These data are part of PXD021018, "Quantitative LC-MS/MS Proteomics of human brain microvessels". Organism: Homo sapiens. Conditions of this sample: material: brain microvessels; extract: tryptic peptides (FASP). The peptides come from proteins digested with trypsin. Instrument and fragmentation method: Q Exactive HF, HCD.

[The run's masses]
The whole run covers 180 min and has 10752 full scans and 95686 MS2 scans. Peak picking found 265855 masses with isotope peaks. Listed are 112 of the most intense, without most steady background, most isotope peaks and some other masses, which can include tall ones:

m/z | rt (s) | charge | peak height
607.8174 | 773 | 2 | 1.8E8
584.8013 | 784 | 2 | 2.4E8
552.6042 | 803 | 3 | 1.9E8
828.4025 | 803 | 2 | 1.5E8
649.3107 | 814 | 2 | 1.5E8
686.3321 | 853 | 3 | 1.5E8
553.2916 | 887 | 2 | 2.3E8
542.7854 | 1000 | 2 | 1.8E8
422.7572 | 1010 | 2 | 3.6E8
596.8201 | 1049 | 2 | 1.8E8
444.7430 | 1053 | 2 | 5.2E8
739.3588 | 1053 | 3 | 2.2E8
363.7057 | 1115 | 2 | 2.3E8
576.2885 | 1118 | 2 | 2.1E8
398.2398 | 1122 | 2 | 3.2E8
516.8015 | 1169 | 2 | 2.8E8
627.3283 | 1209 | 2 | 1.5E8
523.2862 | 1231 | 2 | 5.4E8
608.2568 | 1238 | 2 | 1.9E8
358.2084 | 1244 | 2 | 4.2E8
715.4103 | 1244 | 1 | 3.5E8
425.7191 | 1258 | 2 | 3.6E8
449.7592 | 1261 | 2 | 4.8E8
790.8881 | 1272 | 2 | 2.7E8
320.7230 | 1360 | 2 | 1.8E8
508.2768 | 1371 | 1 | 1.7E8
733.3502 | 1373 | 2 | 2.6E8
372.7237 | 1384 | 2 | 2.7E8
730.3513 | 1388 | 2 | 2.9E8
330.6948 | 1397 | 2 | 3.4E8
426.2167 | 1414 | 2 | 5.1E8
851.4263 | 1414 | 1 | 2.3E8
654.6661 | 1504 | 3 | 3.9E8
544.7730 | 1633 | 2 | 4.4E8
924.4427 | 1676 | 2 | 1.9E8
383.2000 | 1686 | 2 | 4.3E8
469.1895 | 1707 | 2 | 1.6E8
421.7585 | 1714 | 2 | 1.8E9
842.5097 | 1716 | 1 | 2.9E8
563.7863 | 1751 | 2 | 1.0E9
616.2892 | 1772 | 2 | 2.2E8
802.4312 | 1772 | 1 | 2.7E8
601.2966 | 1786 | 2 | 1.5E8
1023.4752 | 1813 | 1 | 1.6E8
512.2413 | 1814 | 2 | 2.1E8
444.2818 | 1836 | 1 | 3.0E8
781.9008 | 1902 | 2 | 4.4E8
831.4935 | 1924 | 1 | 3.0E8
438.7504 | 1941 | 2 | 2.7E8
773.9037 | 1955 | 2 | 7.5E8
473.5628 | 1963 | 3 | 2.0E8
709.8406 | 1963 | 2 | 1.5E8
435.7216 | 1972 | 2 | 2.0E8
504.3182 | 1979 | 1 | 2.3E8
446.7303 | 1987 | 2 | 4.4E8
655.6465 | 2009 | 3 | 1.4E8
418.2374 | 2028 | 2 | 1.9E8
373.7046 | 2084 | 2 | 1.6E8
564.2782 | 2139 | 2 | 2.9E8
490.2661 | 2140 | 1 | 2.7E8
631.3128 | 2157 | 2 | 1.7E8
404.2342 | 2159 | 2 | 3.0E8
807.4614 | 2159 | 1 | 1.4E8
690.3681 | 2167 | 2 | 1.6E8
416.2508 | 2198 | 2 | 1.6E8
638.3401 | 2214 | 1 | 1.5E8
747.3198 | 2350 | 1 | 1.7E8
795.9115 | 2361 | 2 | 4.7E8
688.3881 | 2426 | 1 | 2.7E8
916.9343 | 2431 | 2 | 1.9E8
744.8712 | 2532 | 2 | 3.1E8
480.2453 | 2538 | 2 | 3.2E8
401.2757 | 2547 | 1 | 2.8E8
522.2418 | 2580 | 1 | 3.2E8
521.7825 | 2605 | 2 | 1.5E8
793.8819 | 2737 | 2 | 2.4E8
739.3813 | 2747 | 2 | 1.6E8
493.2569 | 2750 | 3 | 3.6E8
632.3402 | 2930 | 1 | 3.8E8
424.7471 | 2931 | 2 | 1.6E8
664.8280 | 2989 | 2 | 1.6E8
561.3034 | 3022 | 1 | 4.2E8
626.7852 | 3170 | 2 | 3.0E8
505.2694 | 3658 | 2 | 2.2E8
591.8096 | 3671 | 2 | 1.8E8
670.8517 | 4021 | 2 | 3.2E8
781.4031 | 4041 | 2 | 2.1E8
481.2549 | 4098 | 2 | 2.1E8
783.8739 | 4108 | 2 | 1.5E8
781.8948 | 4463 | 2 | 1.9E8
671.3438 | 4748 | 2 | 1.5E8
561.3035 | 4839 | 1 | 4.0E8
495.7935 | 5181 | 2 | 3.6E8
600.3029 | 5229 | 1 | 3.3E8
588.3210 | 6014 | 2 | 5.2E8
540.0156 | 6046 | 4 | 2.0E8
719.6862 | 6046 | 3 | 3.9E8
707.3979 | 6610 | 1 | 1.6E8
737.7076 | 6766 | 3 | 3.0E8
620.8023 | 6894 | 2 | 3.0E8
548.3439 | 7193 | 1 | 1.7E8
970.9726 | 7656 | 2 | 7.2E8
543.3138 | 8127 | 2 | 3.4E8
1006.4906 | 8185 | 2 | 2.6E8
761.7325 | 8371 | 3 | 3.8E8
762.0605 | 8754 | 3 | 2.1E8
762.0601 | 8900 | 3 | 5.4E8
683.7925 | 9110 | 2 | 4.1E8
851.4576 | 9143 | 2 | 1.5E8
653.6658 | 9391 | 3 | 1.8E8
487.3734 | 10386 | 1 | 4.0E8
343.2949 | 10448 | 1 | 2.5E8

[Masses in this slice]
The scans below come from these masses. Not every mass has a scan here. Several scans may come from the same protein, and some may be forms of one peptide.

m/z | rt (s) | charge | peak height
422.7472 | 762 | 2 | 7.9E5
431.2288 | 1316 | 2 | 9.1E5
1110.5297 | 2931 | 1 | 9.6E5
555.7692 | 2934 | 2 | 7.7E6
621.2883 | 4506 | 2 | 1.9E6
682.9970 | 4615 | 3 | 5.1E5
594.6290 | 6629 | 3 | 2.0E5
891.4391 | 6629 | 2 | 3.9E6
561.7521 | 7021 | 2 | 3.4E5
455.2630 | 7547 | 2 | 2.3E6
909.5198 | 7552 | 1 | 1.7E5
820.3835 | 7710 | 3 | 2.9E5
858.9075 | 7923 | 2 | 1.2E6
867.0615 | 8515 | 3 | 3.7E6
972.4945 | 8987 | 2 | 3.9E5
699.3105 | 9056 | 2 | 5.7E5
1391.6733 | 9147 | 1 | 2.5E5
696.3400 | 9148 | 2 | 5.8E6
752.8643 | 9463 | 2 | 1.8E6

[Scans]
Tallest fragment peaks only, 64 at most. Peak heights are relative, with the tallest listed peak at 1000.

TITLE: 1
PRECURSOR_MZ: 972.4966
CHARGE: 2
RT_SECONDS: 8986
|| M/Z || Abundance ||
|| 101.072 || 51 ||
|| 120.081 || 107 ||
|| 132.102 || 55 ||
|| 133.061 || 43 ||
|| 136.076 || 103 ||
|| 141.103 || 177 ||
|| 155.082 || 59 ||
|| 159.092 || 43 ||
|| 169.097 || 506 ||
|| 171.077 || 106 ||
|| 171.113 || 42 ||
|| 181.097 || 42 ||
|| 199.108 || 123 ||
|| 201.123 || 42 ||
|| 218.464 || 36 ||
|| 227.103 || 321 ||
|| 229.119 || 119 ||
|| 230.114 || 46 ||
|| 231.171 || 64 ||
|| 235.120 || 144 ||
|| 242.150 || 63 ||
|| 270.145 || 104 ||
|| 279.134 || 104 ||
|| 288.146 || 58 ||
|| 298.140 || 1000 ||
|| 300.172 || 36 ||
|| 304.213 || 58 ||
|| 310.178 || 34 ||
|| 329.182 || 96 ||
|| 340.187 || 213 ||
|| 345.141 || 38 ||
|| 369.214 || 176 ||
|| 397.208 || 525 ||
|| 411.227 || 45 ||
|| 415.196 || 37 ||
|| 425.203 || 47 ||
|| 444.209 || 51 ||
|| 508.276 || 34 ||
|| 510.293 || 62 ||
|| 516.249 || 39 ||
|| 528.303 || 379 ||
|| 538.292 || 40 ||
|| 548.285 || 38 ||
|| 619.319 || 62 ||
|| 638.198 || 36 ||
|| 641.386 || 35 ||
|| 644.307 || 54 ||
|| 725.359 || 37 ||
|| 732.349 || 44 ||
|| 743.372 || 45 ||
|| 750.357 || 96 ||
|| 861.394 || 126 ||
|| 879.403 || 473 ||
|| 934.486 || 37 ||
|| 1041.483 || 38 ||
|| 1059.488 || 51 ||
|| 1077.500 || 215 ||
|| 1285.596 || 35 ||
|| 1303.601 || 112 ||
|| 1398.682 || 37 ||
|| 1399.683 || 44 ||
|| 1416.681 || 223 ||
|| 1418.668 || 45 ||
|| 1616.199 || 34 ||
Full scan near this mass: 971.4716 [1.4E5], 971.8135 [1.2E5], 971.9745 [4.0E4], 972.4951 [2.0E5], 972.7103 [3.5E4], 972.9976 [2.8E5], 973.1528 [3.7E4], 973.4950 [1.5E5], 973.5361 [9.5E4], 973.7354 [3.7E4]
Matches:
  HPAELAMEPTPELPAEVL [99%]
Labelled peaks:
298.14 → int(PAE)
397.21 → int(PAEV)
879.40 → b(8)
528.30 → y(5)
1416.68 → b(13)
1077.50 → b(10)
340.19 → int(PEL)
235.12 → b(2)
861.39 → b(8)-H2O
1303.60 → b(12)
750.36 → b(7)
231.17 → y(2)
619.32 → b(6)
510.29 → y(5)-H2O
288.15 → b(3)-H2O
132.10 → y(1)
1059.49 → b(10)-H2O
425.20 → int(EPTP)
411.23 → int(PAEL)
1399.68 → b(13)-H2O iso1
732.35 → b(7)-H2O
548.29 → b(5)
1398.68 → b(13)-H2O
641.39 → y(6)
1285.60 → b(12)-H2O
508.28 → int(PELPA)

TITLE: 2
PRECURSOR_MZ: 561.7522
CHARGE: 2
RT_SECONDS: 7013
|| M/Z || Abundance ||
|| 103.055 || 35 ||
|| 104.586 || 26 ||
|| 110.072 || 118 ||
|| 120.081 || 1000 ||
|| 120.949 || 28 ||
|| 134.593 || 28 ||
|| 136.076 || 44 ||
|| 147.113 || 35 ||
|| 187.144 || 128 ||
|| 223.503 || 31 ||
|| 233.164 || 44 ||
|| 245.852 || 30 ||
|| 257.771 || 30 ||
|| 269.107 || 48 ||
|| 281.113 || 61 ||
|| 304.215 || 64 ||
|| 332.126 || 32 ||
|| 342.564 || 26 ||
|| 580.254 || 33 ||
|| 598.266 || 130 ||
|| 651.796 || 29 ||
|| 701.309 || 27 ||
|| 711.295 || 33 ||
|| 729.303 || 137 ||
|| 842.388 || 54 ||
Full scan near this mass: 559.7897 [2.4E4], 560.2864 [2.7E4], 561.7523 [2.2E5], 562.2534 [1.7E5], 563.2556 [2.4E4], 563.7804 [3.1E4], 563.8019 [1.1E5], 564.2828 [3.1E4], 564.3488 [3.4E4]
Matches:
  MHESLMLFD [98%]
Labelled peaks:
120.08 → Imm-F
729.30 → b(6)
598.27 → b(5)
110.07 → Imm-H
281.11 → y(2)
842.39 → b(7)
269.11 → b(2)
580.25 → b(5)-H2O
711.30 → b(6)-H2O
701.31 → a(6)

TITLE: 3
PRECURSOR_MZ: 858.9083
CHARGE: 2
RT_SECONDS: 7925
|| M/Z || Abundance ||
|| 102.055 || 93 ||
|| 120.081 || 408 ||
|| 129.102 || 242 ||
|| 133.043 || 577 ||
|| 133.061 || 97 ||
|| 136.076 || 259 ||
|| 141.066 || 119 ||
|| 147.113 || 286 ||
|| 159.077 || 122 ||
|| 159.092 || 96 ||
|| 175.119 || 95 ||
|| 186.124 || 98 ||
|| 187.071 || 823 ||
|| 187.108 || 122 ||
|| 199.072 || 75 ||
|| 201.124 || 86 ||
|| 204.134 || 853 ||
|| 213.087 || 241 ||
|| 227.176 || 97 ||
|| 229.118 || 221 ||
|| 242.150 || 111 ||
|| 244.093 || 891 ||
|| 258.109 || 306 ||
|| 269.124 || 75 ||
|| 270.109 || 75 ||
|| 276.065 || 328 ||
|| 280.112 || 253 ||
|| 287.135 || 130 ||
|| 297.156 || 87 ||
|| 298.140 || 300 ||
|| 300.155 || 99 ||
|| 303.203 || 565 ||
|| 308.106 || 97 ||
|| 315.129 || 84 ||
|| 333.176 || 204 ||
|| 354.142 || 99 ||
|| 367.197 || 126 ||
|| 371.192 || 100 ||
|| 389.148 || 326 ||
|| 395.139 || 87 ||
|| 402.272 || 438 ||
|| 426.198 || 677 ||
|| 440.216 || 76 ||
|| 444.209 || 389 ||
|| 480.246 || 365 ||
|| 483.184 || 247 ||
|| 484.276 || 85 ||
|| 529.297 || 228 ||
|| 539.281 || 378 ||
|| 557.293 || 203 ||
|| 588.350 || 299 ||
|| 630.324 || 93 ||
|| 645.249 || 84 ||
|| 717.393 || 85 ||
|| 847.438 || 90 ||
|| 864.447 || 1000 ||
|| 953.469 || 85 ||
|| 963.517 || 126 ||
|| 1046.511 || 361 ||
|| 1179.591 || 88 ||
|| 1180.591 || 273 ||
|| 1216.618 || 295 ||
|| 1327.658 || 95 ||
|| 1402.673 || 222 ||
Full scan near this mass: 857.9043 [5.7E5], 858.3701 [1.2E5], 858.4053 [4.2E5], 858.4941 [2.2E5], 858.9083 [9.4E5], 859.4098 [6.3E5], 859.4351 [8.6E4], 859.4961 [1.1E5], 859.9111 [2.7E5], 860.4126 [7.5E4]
Matches:
  GEGAGEGIDDVEWVVGK [99%]
Labelled peaks:
244.09 → b(3)
204.13 → y(2)
187.07 → b(2)
303.20 → y(3)
402.27 → y(4)
1046.51 → y(9)
258.11 → int(EGA)
588.35 → y(5)
1216.62 → y(11)
147.11 → y(1)
483.18 → b(6)-H2O
129.10 → y(1)-H2O
1402.67 → y(13)
287.14 → a(4)
187.11 → y(2)-NH3
159.08 → a(2)
300.16 → int(EGI)
354.14 → b(5)-H2O
186.12 → y(2)-H2O
159.09 → Imm-W
1327.66 → y(12)-H2O
102.06 → Imm-E
717.39 → y(6)
315.13 → b(4)

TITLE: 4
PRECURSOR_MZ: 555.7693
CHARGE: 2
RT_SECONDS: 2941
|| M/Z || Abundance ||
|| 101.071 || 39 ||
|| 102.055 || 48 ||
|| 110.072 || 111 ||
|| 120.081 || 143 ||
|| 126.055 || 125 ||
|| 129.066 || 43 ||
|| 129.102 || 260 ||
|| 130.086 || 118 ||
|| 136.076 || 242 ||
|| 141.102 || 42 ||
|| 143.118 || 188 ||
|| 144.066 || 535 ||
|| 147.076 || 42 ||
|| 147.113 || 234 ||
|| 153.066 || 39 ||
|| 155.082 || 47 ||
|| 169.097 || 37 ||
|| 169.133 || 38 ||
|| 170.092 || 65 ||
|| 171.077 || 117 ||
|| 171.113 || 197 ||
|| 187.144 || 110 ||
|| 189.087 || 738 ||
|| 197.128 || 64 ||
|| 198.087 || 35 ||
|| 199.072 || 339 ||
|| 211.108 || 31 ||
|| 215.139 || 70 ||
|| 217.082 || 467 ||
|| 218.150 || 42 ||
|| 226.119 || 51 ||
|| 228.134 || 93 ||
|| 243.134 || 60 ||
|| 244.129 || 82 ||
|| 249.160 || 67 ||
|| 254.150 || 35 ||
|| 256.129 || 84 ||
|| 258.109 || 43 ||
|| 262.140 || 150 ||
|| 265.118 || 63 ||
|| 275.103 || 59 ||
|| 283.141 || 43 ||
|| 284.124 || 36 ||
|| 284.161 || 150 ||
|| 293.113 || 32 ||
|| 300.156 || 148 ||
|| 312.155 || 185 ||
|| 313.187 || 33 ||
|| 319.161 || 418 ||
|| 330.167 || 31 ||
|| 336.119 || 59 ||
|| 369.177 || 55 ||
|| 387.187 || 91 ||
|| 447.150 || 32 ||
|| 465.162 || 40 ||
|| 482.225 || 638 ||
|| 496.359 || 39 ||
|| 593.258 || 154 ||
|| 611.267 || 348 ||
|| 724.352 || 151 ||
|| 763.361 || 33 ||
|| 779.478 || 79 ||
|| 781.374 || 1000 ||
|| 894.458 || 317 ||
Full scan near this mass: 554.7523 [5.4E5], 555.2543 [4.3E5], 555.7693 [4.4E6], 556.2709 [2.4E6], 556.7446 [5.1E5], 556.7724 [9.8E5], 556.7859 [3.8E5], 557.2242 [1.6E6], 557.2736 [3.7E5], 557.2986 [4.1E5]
Matches:
  DTLGIEYGDK [99%]
Labelled peaks:
781.37 → y(7)
189.09 → a(2)
482.23 → y(4)
217.08 → b(2)
319.16 → y(3)
611.27 → y(5)
199.07 → b(2)-H2O
894.46 → y(8)
129.10 → y(1)-H2O
136.08 → Imm-Y
147.11 → y(1)
171.11 → int(LG)
143.12 → int(LG-CO)
312.16 → b(3)-H2O
593.26 → y(5)-H2O
724.35 → y(6)
262.14 → y(2)
300.16 → int(GIE)
130.09 → y(1)-NH3
187.14 → int(TL-CO)
387.19 → b(4)
244.13 → y(2)-H2O
215.14 → int(TL)
197.13 → int(TL-H2O)
265.12 → int(EY-CO)
243.13 → int(IE)
275.10 → int(EY-H2O)
336.12 → int(YGD)
369.18 → b(4)-H2O
102.06 → Imm-E
465.16 → int(EYGD)
763.36 → y(7)-H2O
293.11 → int(EY)
330.17 → b(3)

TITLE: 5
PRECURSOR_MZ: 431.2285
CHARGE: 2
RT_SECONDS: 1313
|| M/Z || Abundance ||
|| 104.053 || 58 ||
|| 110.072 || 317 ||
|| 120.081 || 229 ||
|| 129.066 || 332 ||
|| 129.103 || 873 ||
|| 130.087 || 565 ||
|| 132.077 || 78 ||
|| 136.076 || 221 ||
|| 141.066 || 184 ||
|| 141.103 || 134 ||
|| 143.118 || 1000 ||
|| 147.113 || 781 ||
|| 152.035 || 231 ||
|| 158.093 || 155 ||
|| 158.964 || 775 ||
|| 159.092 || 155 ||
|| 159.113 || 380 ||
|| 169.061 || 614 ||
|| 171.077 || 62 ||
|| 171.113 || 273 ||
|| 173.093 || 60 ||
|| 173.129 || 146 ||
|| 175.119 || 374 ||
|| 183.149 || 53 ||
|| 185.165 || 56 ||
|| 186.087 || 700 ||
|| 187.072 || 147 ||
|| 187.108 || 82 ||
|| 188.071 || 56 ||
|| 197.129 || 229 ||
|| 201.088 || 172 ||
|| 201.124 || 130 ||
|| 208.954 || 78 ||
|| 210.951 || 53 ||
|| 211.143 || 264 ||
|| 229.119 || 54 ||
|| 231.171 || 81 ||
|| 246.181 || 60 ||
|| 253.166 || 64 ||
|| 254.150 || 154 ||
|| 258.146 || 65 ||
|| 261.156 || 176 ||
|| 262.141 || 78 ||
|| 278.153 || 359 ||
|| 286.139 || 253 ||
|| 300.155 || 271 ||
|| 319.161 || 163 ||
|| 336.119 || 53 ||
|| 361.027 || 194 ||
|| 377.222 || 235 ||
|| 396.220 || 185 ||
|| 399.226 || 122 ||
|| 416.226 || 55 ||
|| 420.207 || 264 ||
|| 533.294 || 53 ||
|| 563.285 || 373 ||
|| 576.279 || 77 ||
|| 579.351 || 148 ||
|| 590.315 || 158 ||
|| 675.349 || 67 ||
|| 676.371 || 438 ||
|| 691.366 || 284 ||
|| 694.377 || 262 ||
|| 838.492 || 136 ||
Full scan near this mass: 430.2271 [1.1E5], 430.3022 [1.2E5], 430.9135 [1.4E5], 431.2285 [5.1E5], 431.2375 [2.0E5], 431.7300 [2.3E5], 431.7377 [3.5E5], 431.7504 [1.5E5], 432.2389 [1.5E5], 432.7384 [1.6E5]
Matches:
  GQLGEVMK [99%]
Labelled peaks:
129.10 → y(1)-H2O
147.11 → y(1)
186.09 → b(2)
169.06 → b(2)-NH3
130.09 → y(1)-NH3
676.37 → y(6)
563.29 → y(5)
278.15 → y(2)
300.16 → int(LGE)
286.14 → int(GEV)
377.22 → y(3)
158.09 → a(2)
399.23 → int(LGEV)
104.05 → Imm-M

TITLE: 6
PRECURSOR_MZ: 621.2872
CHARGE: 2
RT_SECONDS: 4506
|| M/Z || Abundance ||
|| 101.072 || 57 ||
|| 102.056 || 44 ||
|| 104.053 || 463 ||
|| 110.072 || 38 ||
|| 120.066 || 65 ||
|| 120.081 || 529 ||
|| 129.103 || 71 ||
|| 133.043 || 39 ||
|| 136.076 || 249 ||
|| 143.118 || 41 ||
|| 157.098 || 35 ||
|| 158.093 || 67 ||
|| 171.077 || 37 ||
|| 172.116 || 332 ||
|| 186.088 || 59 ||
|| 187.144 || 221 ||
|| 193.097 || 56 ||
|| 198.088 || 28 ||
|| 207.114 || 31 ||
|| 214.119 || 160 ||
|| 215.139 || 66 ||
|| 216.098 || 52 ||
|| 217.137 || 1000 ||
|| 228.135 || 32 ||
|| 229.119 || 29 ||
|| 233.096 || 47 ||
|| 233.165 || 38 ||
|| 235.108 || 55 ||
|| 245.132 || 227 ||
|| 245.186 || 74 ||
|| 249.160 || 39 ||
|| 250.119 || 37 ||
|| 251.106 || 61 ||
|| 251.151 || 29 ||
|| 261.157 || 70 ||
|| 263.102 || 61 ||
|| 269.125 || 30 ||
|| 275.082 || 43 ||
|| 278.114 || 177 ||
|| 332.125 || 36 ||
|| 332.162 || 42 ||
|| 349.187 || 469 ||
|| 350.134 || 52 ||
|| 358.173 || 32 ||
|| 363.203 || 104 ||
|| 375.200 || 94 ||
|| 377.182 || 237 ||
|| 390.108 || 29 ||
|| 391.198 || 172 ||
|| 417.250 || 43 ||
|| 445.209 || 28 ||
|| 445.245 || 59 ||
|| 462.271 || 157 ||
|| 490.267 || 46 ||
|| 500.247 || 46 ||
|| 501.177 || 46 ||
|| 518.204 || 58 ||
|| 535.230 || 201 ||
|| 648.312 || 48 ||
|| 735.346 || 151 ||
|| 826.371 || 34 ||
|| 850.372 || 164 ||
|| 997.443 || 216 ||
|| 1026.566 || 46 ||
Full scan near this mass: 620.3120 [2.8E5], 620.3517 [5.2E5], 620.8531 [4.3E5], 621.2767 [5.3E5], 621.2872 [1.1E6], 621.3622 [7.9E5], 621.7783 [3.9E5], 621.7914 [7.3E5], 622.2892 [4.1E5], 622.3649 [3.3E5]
Matches:
  MLFDSIC[+57.0215]NNK [99%]
Labelled peaks:
217.14 → a(2)
120.08 → Imm-F
104.05 → Imm-M
245.13 → b(2)
997.44 → y(8)
535.23 → y(4)
850.37 → y(7)
735.35 → y(6)
375.20 → y(3)
129.10 → y(1)-H2O
261.16 → y(2)
263.10 → int(FD)
518.20 → y(4)-NH3
235.11 → int(FD-CO)
350.13 → int(FDS)
648.31 → y(5)
275.08 → int(C[+57.0215]N)
133.04 → Imm-C(cam)
332.13 → int(FDS-H2O)
358.17 → y(3)-NH3

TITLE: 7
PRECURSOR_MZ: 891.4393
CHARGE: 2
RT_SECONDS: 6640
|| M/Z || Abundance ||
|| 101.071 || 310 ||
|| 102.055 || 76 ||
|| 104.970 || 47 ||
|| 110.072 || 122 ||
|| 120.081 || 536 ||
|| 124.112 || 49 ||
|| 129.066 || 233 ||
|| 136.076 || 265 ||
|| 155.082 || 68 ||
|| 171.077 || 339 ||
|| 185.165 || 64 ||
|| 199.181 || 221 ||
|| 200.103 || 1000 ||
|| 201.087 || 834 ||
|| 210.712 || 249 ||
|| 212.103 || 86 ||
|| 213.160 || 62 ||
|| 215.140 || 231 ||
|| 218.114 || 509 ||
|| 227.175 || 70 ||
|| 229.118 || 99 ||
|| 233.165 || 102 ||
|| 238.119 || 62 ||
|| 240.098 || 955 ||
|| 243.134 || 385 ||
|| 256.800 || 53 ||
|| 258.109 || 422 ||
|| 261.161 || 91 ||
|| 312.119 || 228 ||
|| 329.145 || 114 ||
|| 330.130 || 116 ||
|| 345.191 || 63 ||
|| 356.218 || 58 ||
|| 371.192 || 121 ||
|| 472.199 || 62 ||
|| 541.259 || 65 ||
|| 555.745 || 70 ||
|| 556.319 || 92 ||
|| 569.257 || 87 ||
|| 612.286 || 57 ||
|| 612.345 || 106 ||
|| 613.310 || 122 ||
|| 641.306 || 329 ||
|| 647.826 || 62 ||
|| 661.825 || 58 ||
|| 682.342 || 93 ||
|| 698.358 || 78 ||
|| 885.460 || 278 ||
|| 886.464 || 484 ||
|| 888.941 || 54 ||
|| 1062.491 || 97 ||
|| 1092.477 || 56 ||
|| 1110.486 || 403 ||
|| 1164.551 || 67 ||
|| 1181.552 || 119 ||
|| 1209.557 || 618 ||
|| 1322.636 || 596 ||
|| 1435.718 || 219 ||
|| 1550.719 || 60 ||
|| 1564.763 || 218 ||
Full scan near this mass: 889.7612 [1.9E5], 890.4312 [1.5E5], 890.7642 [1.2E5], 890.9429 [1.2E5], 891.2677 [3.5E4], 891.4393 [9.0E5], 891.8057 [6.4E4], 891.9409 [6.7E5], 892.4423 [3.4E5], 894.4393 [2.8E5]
Matches:
  FLNEHPGGEEVLLEQA [90%]
Labelled peaks:
200.10 → y(2)-H2O
201.09 → y(2)-NH3
1209.56 → b(11)
1322.64 → b(12)
120.08 → Imm-F
218.11 → y(2)
1110.49 → b(10)
641.31 → b(5)
101.07 → Imm-Q
1435.72 → b(13)
1564.76 → b(14)
613.31 → a(5)
110.07 → Imm-H
371.19 → int(LEQ)
1181.55 → a(11)
330.13 → y(3)-NH3
329.15 → y(3)-H2O
233.17 → a(2)
261.16 → b(2)
569.26 → int(PGGEEV)
212.10 → int(PGG)
102.06 → Imm-E
555.75 → b(10)²⁺
661.83 → b(12)²⁺
356.22 → int(LLE)
1092.48 → b(10)-H2O

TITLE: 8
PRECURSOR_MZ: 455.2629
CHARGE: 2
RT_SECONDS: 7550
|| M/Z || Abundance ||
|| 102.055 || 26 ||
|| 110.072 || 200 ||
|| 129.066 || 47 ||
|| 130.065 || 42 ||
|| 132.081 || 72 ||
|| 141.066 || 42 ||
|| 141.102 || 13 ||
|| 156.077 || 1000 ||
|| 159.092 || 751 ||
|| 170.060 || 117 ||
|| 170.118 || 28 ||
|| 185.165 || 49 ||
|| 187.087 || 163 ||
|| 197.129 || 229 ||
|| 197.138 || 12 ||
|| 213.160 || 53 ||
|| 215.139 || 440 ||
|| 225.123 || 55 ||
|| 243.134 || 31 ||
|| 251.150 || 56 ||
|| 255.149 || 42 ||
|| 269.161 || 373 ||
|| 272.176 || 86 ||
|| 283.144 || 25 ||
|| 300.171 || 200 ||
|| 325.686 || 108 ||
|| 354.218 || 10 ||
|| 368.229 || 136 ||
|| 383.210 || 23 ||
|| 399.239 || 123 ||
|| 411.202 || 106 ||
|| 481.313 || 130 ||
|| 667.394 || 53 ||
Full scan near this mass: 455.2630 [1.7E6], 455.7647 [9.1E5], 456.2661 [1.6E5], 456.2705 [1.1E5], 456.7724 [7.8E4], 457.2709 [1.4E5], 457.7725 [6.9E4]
Matches:
  ELWLVIH [99%]
Labelled peaks:
156.08 → y(1)
159.09 → Imm-W
215.14 → a(2)
269.16 → y(2)
300.17 → int(LW)
110.07 → Imm-H
368.23 → y(3)
481.31 → y(4)
399.24 → int(WLV)
411.20 → b(3)-H2O
272.18 → int(LW-CO)
251.15 → y(2)-H2O
225.12 → b(2)-H2O
667.39 → y(5)
213.16 → int(LV)
185.17 → int(LV-CO)
243.13 → b(2)
102.06 → a(1)

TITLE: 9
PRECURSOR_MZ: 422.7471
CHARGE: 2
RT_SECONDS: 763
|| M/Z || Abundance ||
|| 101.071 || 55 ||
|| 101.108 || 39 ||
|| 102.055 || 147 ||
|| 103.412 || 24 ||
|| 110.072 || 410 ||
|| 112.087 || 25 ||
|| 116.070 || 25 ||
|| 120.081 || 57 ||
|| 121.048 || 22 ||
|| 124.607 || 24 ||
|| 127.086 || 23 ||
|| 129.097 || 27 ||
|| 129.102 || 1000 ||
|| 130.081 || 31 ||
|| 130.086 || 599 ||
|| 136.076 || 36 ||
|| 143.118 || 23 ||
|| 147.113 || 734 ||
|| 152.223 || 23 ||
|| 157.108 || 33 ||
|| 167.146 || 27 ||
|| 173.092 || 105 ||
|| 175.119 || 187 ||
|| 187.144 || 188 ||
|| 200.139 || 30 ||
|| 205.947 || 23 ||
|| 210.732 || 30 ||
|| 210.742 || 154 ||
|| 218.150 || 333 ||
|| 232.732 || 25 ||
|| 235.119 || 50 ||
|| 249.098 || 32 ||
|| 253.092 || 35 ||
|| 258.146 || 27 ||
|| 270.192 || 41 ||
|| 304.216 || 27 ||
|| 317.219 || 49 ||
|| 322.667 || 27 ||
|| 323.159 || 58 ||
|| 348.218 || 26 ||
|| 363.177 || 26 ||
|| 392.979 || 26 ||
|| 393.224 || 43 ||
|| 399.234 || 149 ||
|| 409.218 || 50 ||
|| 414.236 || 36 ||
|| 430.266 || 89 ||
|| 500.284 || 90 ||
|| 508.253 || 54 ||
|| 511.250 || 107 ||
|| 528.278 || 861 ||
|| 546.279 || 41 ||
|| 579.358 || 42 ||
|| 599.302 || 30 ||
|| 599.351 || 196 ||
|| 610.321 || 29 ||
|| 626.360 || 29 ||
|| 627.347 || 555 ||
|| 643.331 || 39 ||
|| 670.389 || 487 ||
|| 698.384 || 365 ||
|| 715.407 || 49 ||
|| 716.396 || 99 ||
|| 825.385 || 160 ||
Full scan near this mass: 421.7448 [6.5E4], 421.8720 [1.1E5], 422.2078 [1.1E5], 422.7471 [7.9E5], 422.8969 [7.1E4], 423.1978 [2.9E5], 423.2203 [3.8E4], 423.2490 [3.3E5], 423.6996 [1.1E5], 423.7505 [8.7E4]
Matches:
  RLEEVAK [98%]
Labelled peaks:
129.10 → y(1)-H2O
528.28 → b(4)
147.11 → y(1)
130.09 → y(1)-NH3
627.35 → b(5)
670.39 → a(6)
698.38 → b(6)
218.15 → y(2)
599.35 → a(5)
399.23 → b(3)
102.06 → Imm-E
511.25 → b(4)-NH3
500.28 → a(4)
317.22 → y(3)
270.19 → b(2)
101.11 → Imm-K
414.24 → parent-NH3²⁺
200.14 → y(2)-H2O
610.32 → b(5)-NH3
112.09 → Imm-R-NH3

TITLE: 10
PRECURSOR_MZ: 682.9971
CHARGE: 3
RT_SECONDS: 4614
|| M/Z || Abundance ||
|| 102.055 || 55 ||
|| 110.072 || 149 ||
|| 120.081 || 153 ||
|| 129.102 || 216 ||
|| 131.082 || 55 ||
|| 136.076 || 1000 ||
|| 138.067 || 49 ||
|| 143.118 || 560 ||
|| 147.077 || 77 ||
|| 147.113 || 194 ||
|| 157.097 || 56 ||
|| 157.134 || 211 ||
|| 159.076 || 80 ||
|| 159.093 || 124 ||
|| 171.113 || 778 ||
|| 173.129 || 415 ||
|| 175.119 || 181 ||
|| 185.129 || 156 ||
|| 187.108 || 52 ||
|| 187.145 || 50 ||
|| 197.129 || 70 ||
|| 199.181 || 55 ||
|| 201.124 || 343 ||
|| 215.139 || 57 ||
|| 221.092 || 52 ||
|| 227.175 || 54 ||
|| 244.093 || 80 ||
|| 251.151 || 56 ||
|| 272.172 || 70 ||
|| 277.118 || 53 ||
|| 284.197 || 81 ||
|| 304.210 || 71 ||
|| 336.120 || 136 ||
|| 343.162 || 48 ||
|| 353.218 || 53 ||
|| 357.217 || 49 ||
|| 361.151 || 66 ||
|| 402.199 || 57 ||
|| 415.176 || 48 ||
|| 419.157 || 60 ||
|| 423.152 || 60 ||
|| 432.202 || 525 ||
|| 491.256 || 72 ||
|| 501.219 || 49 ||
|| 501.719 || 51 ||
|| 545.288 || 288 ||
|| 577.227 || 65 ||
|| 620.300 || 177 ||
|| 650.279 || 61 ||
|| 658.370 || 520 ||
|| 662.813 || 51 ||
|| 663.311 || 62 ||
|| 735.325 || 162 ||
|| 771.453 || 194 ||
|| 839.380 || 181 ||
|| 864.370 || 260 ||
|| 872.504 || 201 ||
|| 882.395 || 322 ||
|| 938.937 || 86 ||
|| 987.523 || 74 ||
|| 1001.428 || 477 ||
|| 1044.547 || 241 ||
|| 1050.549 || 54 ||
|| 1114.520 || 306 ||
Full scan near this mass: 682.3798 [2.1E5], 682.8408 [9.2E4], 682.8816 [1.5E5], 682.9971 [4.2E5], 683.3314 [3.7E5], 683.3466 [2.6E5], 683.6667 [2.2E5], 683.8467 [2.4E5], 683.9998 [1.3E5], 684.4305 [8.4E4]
Matches:
  VALSGYDQVLHEDETTNR [99%]
Labelled peaks:
136.08 → Imm-Y
171.11 → b(2)
143.12 → a(2)
1001.43 → y(8)
173.13 → int(LS-CO)
201.12 → int(LS)
882.40 → y(15)²⁺
1114.52 → y(9)
864.37 → y(7)
157.13 → int(AL-CO)
175.12 → y(1)
620.30 → y(5)
735.33 → y(6)
185.13 → int(AL)
110.07 → Imm-H
336.12 → int(GYD)
938.94 → y(16)²⁺
284.20 → b(3)
244.09 → int(DQ)
491.26 → y(4)
663.31 → y(11)-NH3²⁺ iso1
423.15 → int(SGYD)
251.15 → int(LH)
102.06 → Imm-E
353.22 → b(4)-H2O
221.09 → int(GY)
501.72 → y(8)²⁺ iso1
662.81 → y(11)-NH3²⁺
501.22 → y(8)²⁺
343.16 → int(DQV)

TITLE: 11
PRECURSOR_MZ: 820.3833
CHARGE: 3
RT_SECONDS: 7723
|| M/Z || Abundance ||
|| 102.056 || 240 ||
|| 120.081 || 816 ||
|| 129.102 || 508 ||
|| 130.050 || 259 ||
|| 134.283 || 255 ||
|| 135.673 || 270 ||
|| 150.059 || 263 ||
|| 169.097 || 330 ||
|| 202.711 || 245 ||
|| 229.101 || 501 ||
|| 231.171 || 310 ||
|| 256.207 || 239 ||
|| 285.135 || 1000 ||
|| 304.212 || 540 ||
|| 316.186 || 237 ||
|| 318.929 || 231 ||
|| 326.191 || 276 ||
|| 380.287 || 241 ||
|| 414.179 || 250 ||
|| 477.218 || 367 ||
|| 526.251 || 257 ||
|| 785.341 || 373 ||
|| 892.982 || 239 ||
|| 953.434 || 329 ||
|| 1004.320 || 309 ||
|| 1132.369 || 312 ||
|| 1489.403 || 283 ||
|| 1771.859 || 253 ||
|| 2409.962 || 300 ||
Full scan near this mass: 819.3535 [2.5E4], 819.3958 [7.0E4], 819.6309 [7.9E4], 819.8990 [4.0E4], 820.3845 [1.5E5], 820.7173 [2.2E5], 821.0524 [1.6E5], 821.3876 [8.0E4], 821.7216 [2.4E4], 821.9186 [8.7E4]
Matches:
  FHEFHSPALEDADFDNKPMVL [90%]
Labelled peaks:
285.14 → b(2)
120.08 → Imm-F
785.34 → b(6)
477.22 → b(8)²⁺
953.43 → b(8)
231.17 → y(2)
526.25 → int(PALED)
414.18 → b(3)
102.06 → Imm-E

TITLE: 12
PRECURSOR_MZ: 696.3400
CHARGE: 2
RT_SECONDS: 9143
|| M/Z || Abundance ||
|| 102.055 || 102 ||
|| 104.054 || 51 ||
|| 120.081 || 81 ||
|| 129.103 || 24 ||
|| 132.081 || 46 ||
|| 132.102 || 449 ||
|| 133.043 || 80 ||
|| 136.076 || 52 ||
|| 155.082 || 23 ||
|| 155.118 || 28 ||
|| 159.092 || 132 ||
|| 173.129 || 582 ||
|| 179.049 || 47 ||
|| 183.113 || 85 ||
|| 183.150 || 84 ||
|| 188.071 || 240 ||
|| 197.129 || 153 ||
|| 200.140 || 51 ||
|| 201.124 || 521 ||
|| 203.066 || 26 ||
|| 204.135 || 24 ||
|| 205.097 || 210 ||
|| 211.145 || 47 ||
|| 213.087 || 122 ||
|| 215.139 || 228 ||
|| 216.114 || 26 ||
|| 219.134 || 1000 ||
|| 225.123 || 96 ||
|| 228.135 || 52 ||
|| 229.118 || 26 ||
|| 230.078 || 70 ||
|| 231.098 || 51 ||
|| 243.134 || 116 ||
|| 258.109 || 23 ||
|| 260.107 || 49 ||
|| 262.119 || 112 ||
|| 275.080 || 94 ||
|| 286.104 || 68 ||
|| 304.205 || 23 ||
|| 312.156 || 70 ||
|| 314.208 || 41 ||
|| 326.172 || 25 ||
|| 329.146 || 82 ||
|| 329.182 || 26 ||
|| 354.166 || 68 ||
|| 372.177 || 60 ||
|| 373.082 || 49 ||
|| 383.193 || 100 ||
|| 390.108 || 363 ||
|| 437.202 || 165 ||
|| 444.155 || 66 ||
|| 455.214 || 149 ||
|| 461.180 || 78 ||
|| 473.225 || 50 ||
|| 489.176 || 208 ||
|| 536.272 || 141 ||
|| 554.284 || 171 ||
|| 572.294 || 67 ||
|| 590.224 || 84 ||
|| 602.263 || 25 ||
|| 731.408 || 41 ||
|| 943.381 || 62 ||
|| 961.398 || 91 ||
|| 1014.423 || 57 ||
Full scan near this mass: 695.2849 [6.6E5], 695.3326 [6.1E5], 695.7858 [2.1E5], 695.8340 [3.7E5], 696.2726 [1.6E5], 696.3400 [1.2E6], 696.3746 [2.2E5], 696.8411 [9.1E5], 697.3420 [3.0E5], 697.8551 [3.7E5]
Matches:
  ELETVC[+57.0215]NDVLSL [99%]
Labelled peaks:
219.13 → y(2)
201.12 → y(2)-H2O
132.10 → y(1)
390.11 → int(C[+57.0215]ND)
215.14 → a(2)
489.18 → int(VC[+57.0215]ND)
554.28 → b(5)-H2O
455.21 → b(4)-H2O
213.09 → int(ET-H2O)
243.13 → b(2)
102.06 → a(1)
225.12 → b(2)-H2O
275.08 → int(C[+57.0215]N)
961.40 → b(8)
329.15 → int(NDV)
133.04 → Imm-C(cam)
230.08 → int(ND)
354.17 → b(3)-H2O
572.29 → b(5)
943.38 → b(8)-H2O
372.18 → b(3)
231.10 → int(ET)
473.23 → b(4)
260.11 → int(VC[+57.0215])
314.21 → y(3)-H2O

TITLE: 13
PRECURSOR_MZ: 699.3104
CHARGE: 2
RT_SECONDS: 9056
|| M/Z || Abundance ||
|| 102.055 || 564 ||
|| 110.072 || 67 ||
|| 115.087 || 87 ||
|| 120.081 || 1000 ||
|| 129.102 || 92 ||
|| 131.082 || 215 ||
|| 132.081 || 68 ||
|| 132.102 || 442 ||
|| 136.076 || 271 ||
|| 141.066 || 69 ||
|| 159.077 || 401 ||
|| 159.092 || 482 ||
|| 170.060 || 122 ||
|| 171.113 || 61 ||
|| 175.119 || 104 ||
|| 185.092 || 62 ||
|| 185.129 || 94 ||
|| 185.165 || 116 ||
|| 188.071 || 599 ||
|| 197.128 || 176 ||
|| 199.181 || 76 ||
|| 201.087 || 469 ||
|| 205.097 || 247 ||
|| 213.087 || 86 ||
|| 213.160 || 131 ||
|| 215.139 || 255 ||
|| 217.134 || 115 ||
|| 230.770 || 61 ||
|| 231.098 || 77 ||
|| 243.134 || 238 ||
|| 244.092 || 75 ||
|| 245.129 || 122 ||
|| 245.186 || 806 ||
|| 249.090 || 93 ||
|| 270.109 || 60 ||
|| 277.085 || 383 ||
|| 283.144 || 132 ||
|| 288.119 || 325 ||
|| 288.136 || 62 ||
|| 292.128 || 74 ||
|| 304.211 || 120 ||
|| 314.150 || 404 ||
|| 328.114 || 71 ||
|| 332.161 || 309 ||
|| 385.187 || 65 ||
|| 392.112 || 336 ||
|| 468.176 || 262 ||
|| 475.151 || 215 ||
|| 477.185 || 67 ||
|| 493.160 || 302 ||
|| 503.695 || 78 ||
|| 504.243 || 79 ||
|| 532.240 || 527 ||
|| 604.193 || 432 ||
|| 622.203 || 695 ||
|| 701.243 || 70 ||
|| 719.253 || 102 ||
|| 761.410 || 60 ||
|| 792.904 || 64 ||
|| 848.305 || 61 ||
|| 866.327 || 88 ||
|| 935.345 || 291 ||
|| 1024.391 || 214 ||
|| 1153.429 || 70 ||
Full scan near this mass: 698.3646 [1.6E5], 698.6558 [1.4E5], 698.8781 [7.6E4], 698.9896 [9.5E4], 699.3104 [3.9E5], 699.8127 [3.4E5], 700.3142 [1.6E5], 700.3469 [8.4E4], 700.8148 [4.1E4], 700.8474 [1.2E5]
Matches:
  M[+15.9949]EDTEPFSAELL [99%]
Labelled peaks:
120.08 → Imm-F
245.19 → y(2)
622.20 → b(5)
102.06 → Imm-E
532.24 → int(PFSAE)
201.09 → int(AE)
132.10 → y(1)
604.19 → b(5)-H2O
314.15 → int(PFS-H2O)
159.08 → int(SA)
277.09 → b(2)
392.11 → b(3)
288.12 → int(SAE)
332.16 → int(PFS)
493.16 → b(4)
935.35 → b(8)-H2O
215.14 → int(EL-CO)
243.13 → int(EL)
131.08 → int(SA-CO)
475.15 → b(4)-H2O
1024.39 → b(9)
245.13 → int(PF)
217.13 → int(PF-CO)
719.25 → b(6)
249.09 → a(2)
866.33 → b(7)
213.09 → b(2)-CH4SO
231.10 → int(TE)
328.11 → b(3)-CH4SO
1153.43 → b(10)
701.24 → b(6)-H2O
141.07 → int(SA-H2O)
270.11 → int(SAE-H2O)

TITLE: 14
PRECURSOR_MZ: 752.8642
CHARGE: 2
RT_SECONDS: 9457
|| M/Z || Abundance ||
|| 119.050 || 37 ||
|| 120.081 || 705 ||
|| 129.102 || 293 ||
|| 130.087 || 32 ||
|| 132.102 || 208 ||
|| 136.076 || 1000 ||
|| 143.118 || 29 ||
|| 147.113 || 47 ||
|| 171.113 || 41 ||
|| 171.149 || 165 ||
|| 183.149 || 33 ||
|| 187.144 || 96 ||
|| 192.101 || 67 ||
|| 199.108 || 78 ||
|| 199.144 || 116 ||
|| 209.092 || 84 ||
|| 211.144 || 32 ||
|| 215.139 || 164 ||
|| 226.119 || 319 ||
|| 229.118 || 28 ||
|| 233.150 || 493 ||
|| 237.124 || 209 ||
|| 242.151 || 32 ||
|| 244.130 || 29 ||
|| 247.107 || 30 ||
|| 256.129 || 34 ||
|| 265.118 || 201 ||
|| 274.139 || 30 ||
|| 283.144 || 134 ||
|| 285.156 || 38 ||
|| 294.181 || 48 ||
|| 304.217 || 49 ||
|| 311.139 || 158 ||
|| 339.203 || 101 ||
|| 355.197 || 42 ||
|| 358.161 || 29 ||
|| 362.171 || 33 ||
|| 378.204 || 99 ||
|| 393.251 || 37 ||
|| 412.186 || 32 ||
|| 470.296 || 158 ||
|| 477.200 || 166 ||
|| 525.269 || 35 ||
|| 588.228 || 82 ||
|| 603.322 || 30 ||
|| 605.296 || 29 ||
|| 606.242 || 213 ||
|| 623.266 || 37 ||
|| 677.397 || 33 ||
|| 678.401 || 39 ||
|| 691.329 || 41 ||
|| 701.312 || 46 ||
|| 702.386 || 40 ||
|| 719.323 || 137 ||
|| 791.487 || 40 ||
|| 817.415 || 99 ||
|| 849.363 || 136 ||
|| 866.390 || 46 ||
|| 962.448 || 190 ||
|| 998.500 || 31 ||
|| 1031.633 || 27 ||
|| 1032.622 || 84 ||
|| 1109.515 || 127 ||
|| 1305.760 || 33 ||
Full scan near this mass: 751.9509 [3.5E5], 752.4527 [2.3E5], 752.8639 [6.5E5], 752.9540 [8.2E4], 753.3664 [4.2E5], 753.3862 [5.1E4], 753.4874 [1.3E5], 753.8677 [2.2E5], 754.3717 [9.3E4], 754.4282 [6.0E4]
Matches:
  DKPTYDEIFYTL [99%]
Labelled peaks:
136.08 → Imm-Y
120.08 → Imm-F
233.15 → y(2)
226.12 → b(2)-H2O
606.24 → int(PTYDE)
237.12 → int(TY-CO)
132.10 → y(1)
265.12 → int(TY)
962.45 → b(8)
477.20 → int(PTYD)
215.14 → y(2)-H2O
311.14 → int(FY)
719.32 → int(PTYDEI)
849.36 → b(7)
283.14 → int(FY-CO)
1109.52 → b(9)
378.20 → y(3)-H2O
199.11 → int(PT)
171.11 → int(PT-CO)
525.27 → y(4)-H2O
362.17 → int(PTY)
412.19 → int(FYT)
247.11 → int(TY-H2O)
358.16 → int(DEI)
244.13 → b(2)
605.30 → b(5)

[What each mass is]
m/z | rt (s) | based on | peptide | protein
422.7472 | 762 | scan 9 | RLEEVAK | CYB5B
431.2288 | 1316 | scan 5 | GQLGEVMK | LONP1
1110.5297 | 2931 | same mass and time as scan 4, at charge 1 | DTLGIEYGDK | GNAO1
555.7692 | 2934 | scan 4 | DTLGIEYGDK | GNAO1
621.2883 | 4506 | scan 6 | MLFDSIC[+57.0215]NNK | GNAO1
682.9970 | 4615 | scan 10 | VALSGYDQVLHEDETTNR | GNAO1
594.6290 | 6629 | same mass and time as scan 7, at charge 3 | FLNEHPGGEEVLLEQA | CYB5B
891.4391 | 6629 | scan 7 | FLNEHPGGEEVLLEQA | CYB5B
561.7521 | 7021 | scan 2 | MHESLMLFD | GNAO1
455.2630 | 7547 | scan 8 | ELWLVIH | CYB5B
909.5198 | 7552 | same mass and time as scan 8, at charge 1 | ELWLVIH | CYB5B
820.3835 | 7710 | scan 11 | FHEFHSPALEDADFDNKPMVL | EHD1 (or a close relative)
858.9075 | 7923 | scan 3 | GEGAGEGIDDVEWVVGK | EHD1
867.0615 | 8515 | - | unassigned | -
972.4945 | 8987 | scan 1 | HPAELAMEPTPELPAEVL | LONP1
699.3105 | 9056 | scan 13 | M[+15.9949]EDTEPFSAELL | GNAO1
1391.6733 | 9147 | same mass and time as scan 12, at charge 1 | ELETVC[+57.0215]NDVLSL | YWHAH
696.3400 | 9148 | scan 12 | ELETVC[+57.0215]NDVLSL | YWHAH
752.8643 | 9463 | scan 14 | DKPTYDEIFYTL | EHD1

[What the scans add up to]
- Scans 1 and 5: 2 peptides of Lon protease homolog, mitochondrial (LONP1, P36776). These scans cover residues 254-271 and 804-811 of its 959 residues.
- Scans 2, 4, 6, 10 and 13: 5 peptides of Guanine nucleotide-binding protein G(o) subunit alpha (GNAO1, P09471). These scans cover residues 89-98, 114-125 and 226-258 of its 354 residues.
- Scans 3, 11 and 14: 3 peptides of EH domain-containing protein 1 (EHD1, Q9H4M9). These scans cover residues 42-62 and 427-455 of its 534 residues. 1 of the peptides could also come from a close relative.
- Scans 7, 8 and 9: 3 peptides of Cytochrome b5 type B (CYB5B, O43169). These scans cover residues 28-34, 40-46 and 55-70 of its 150 residues.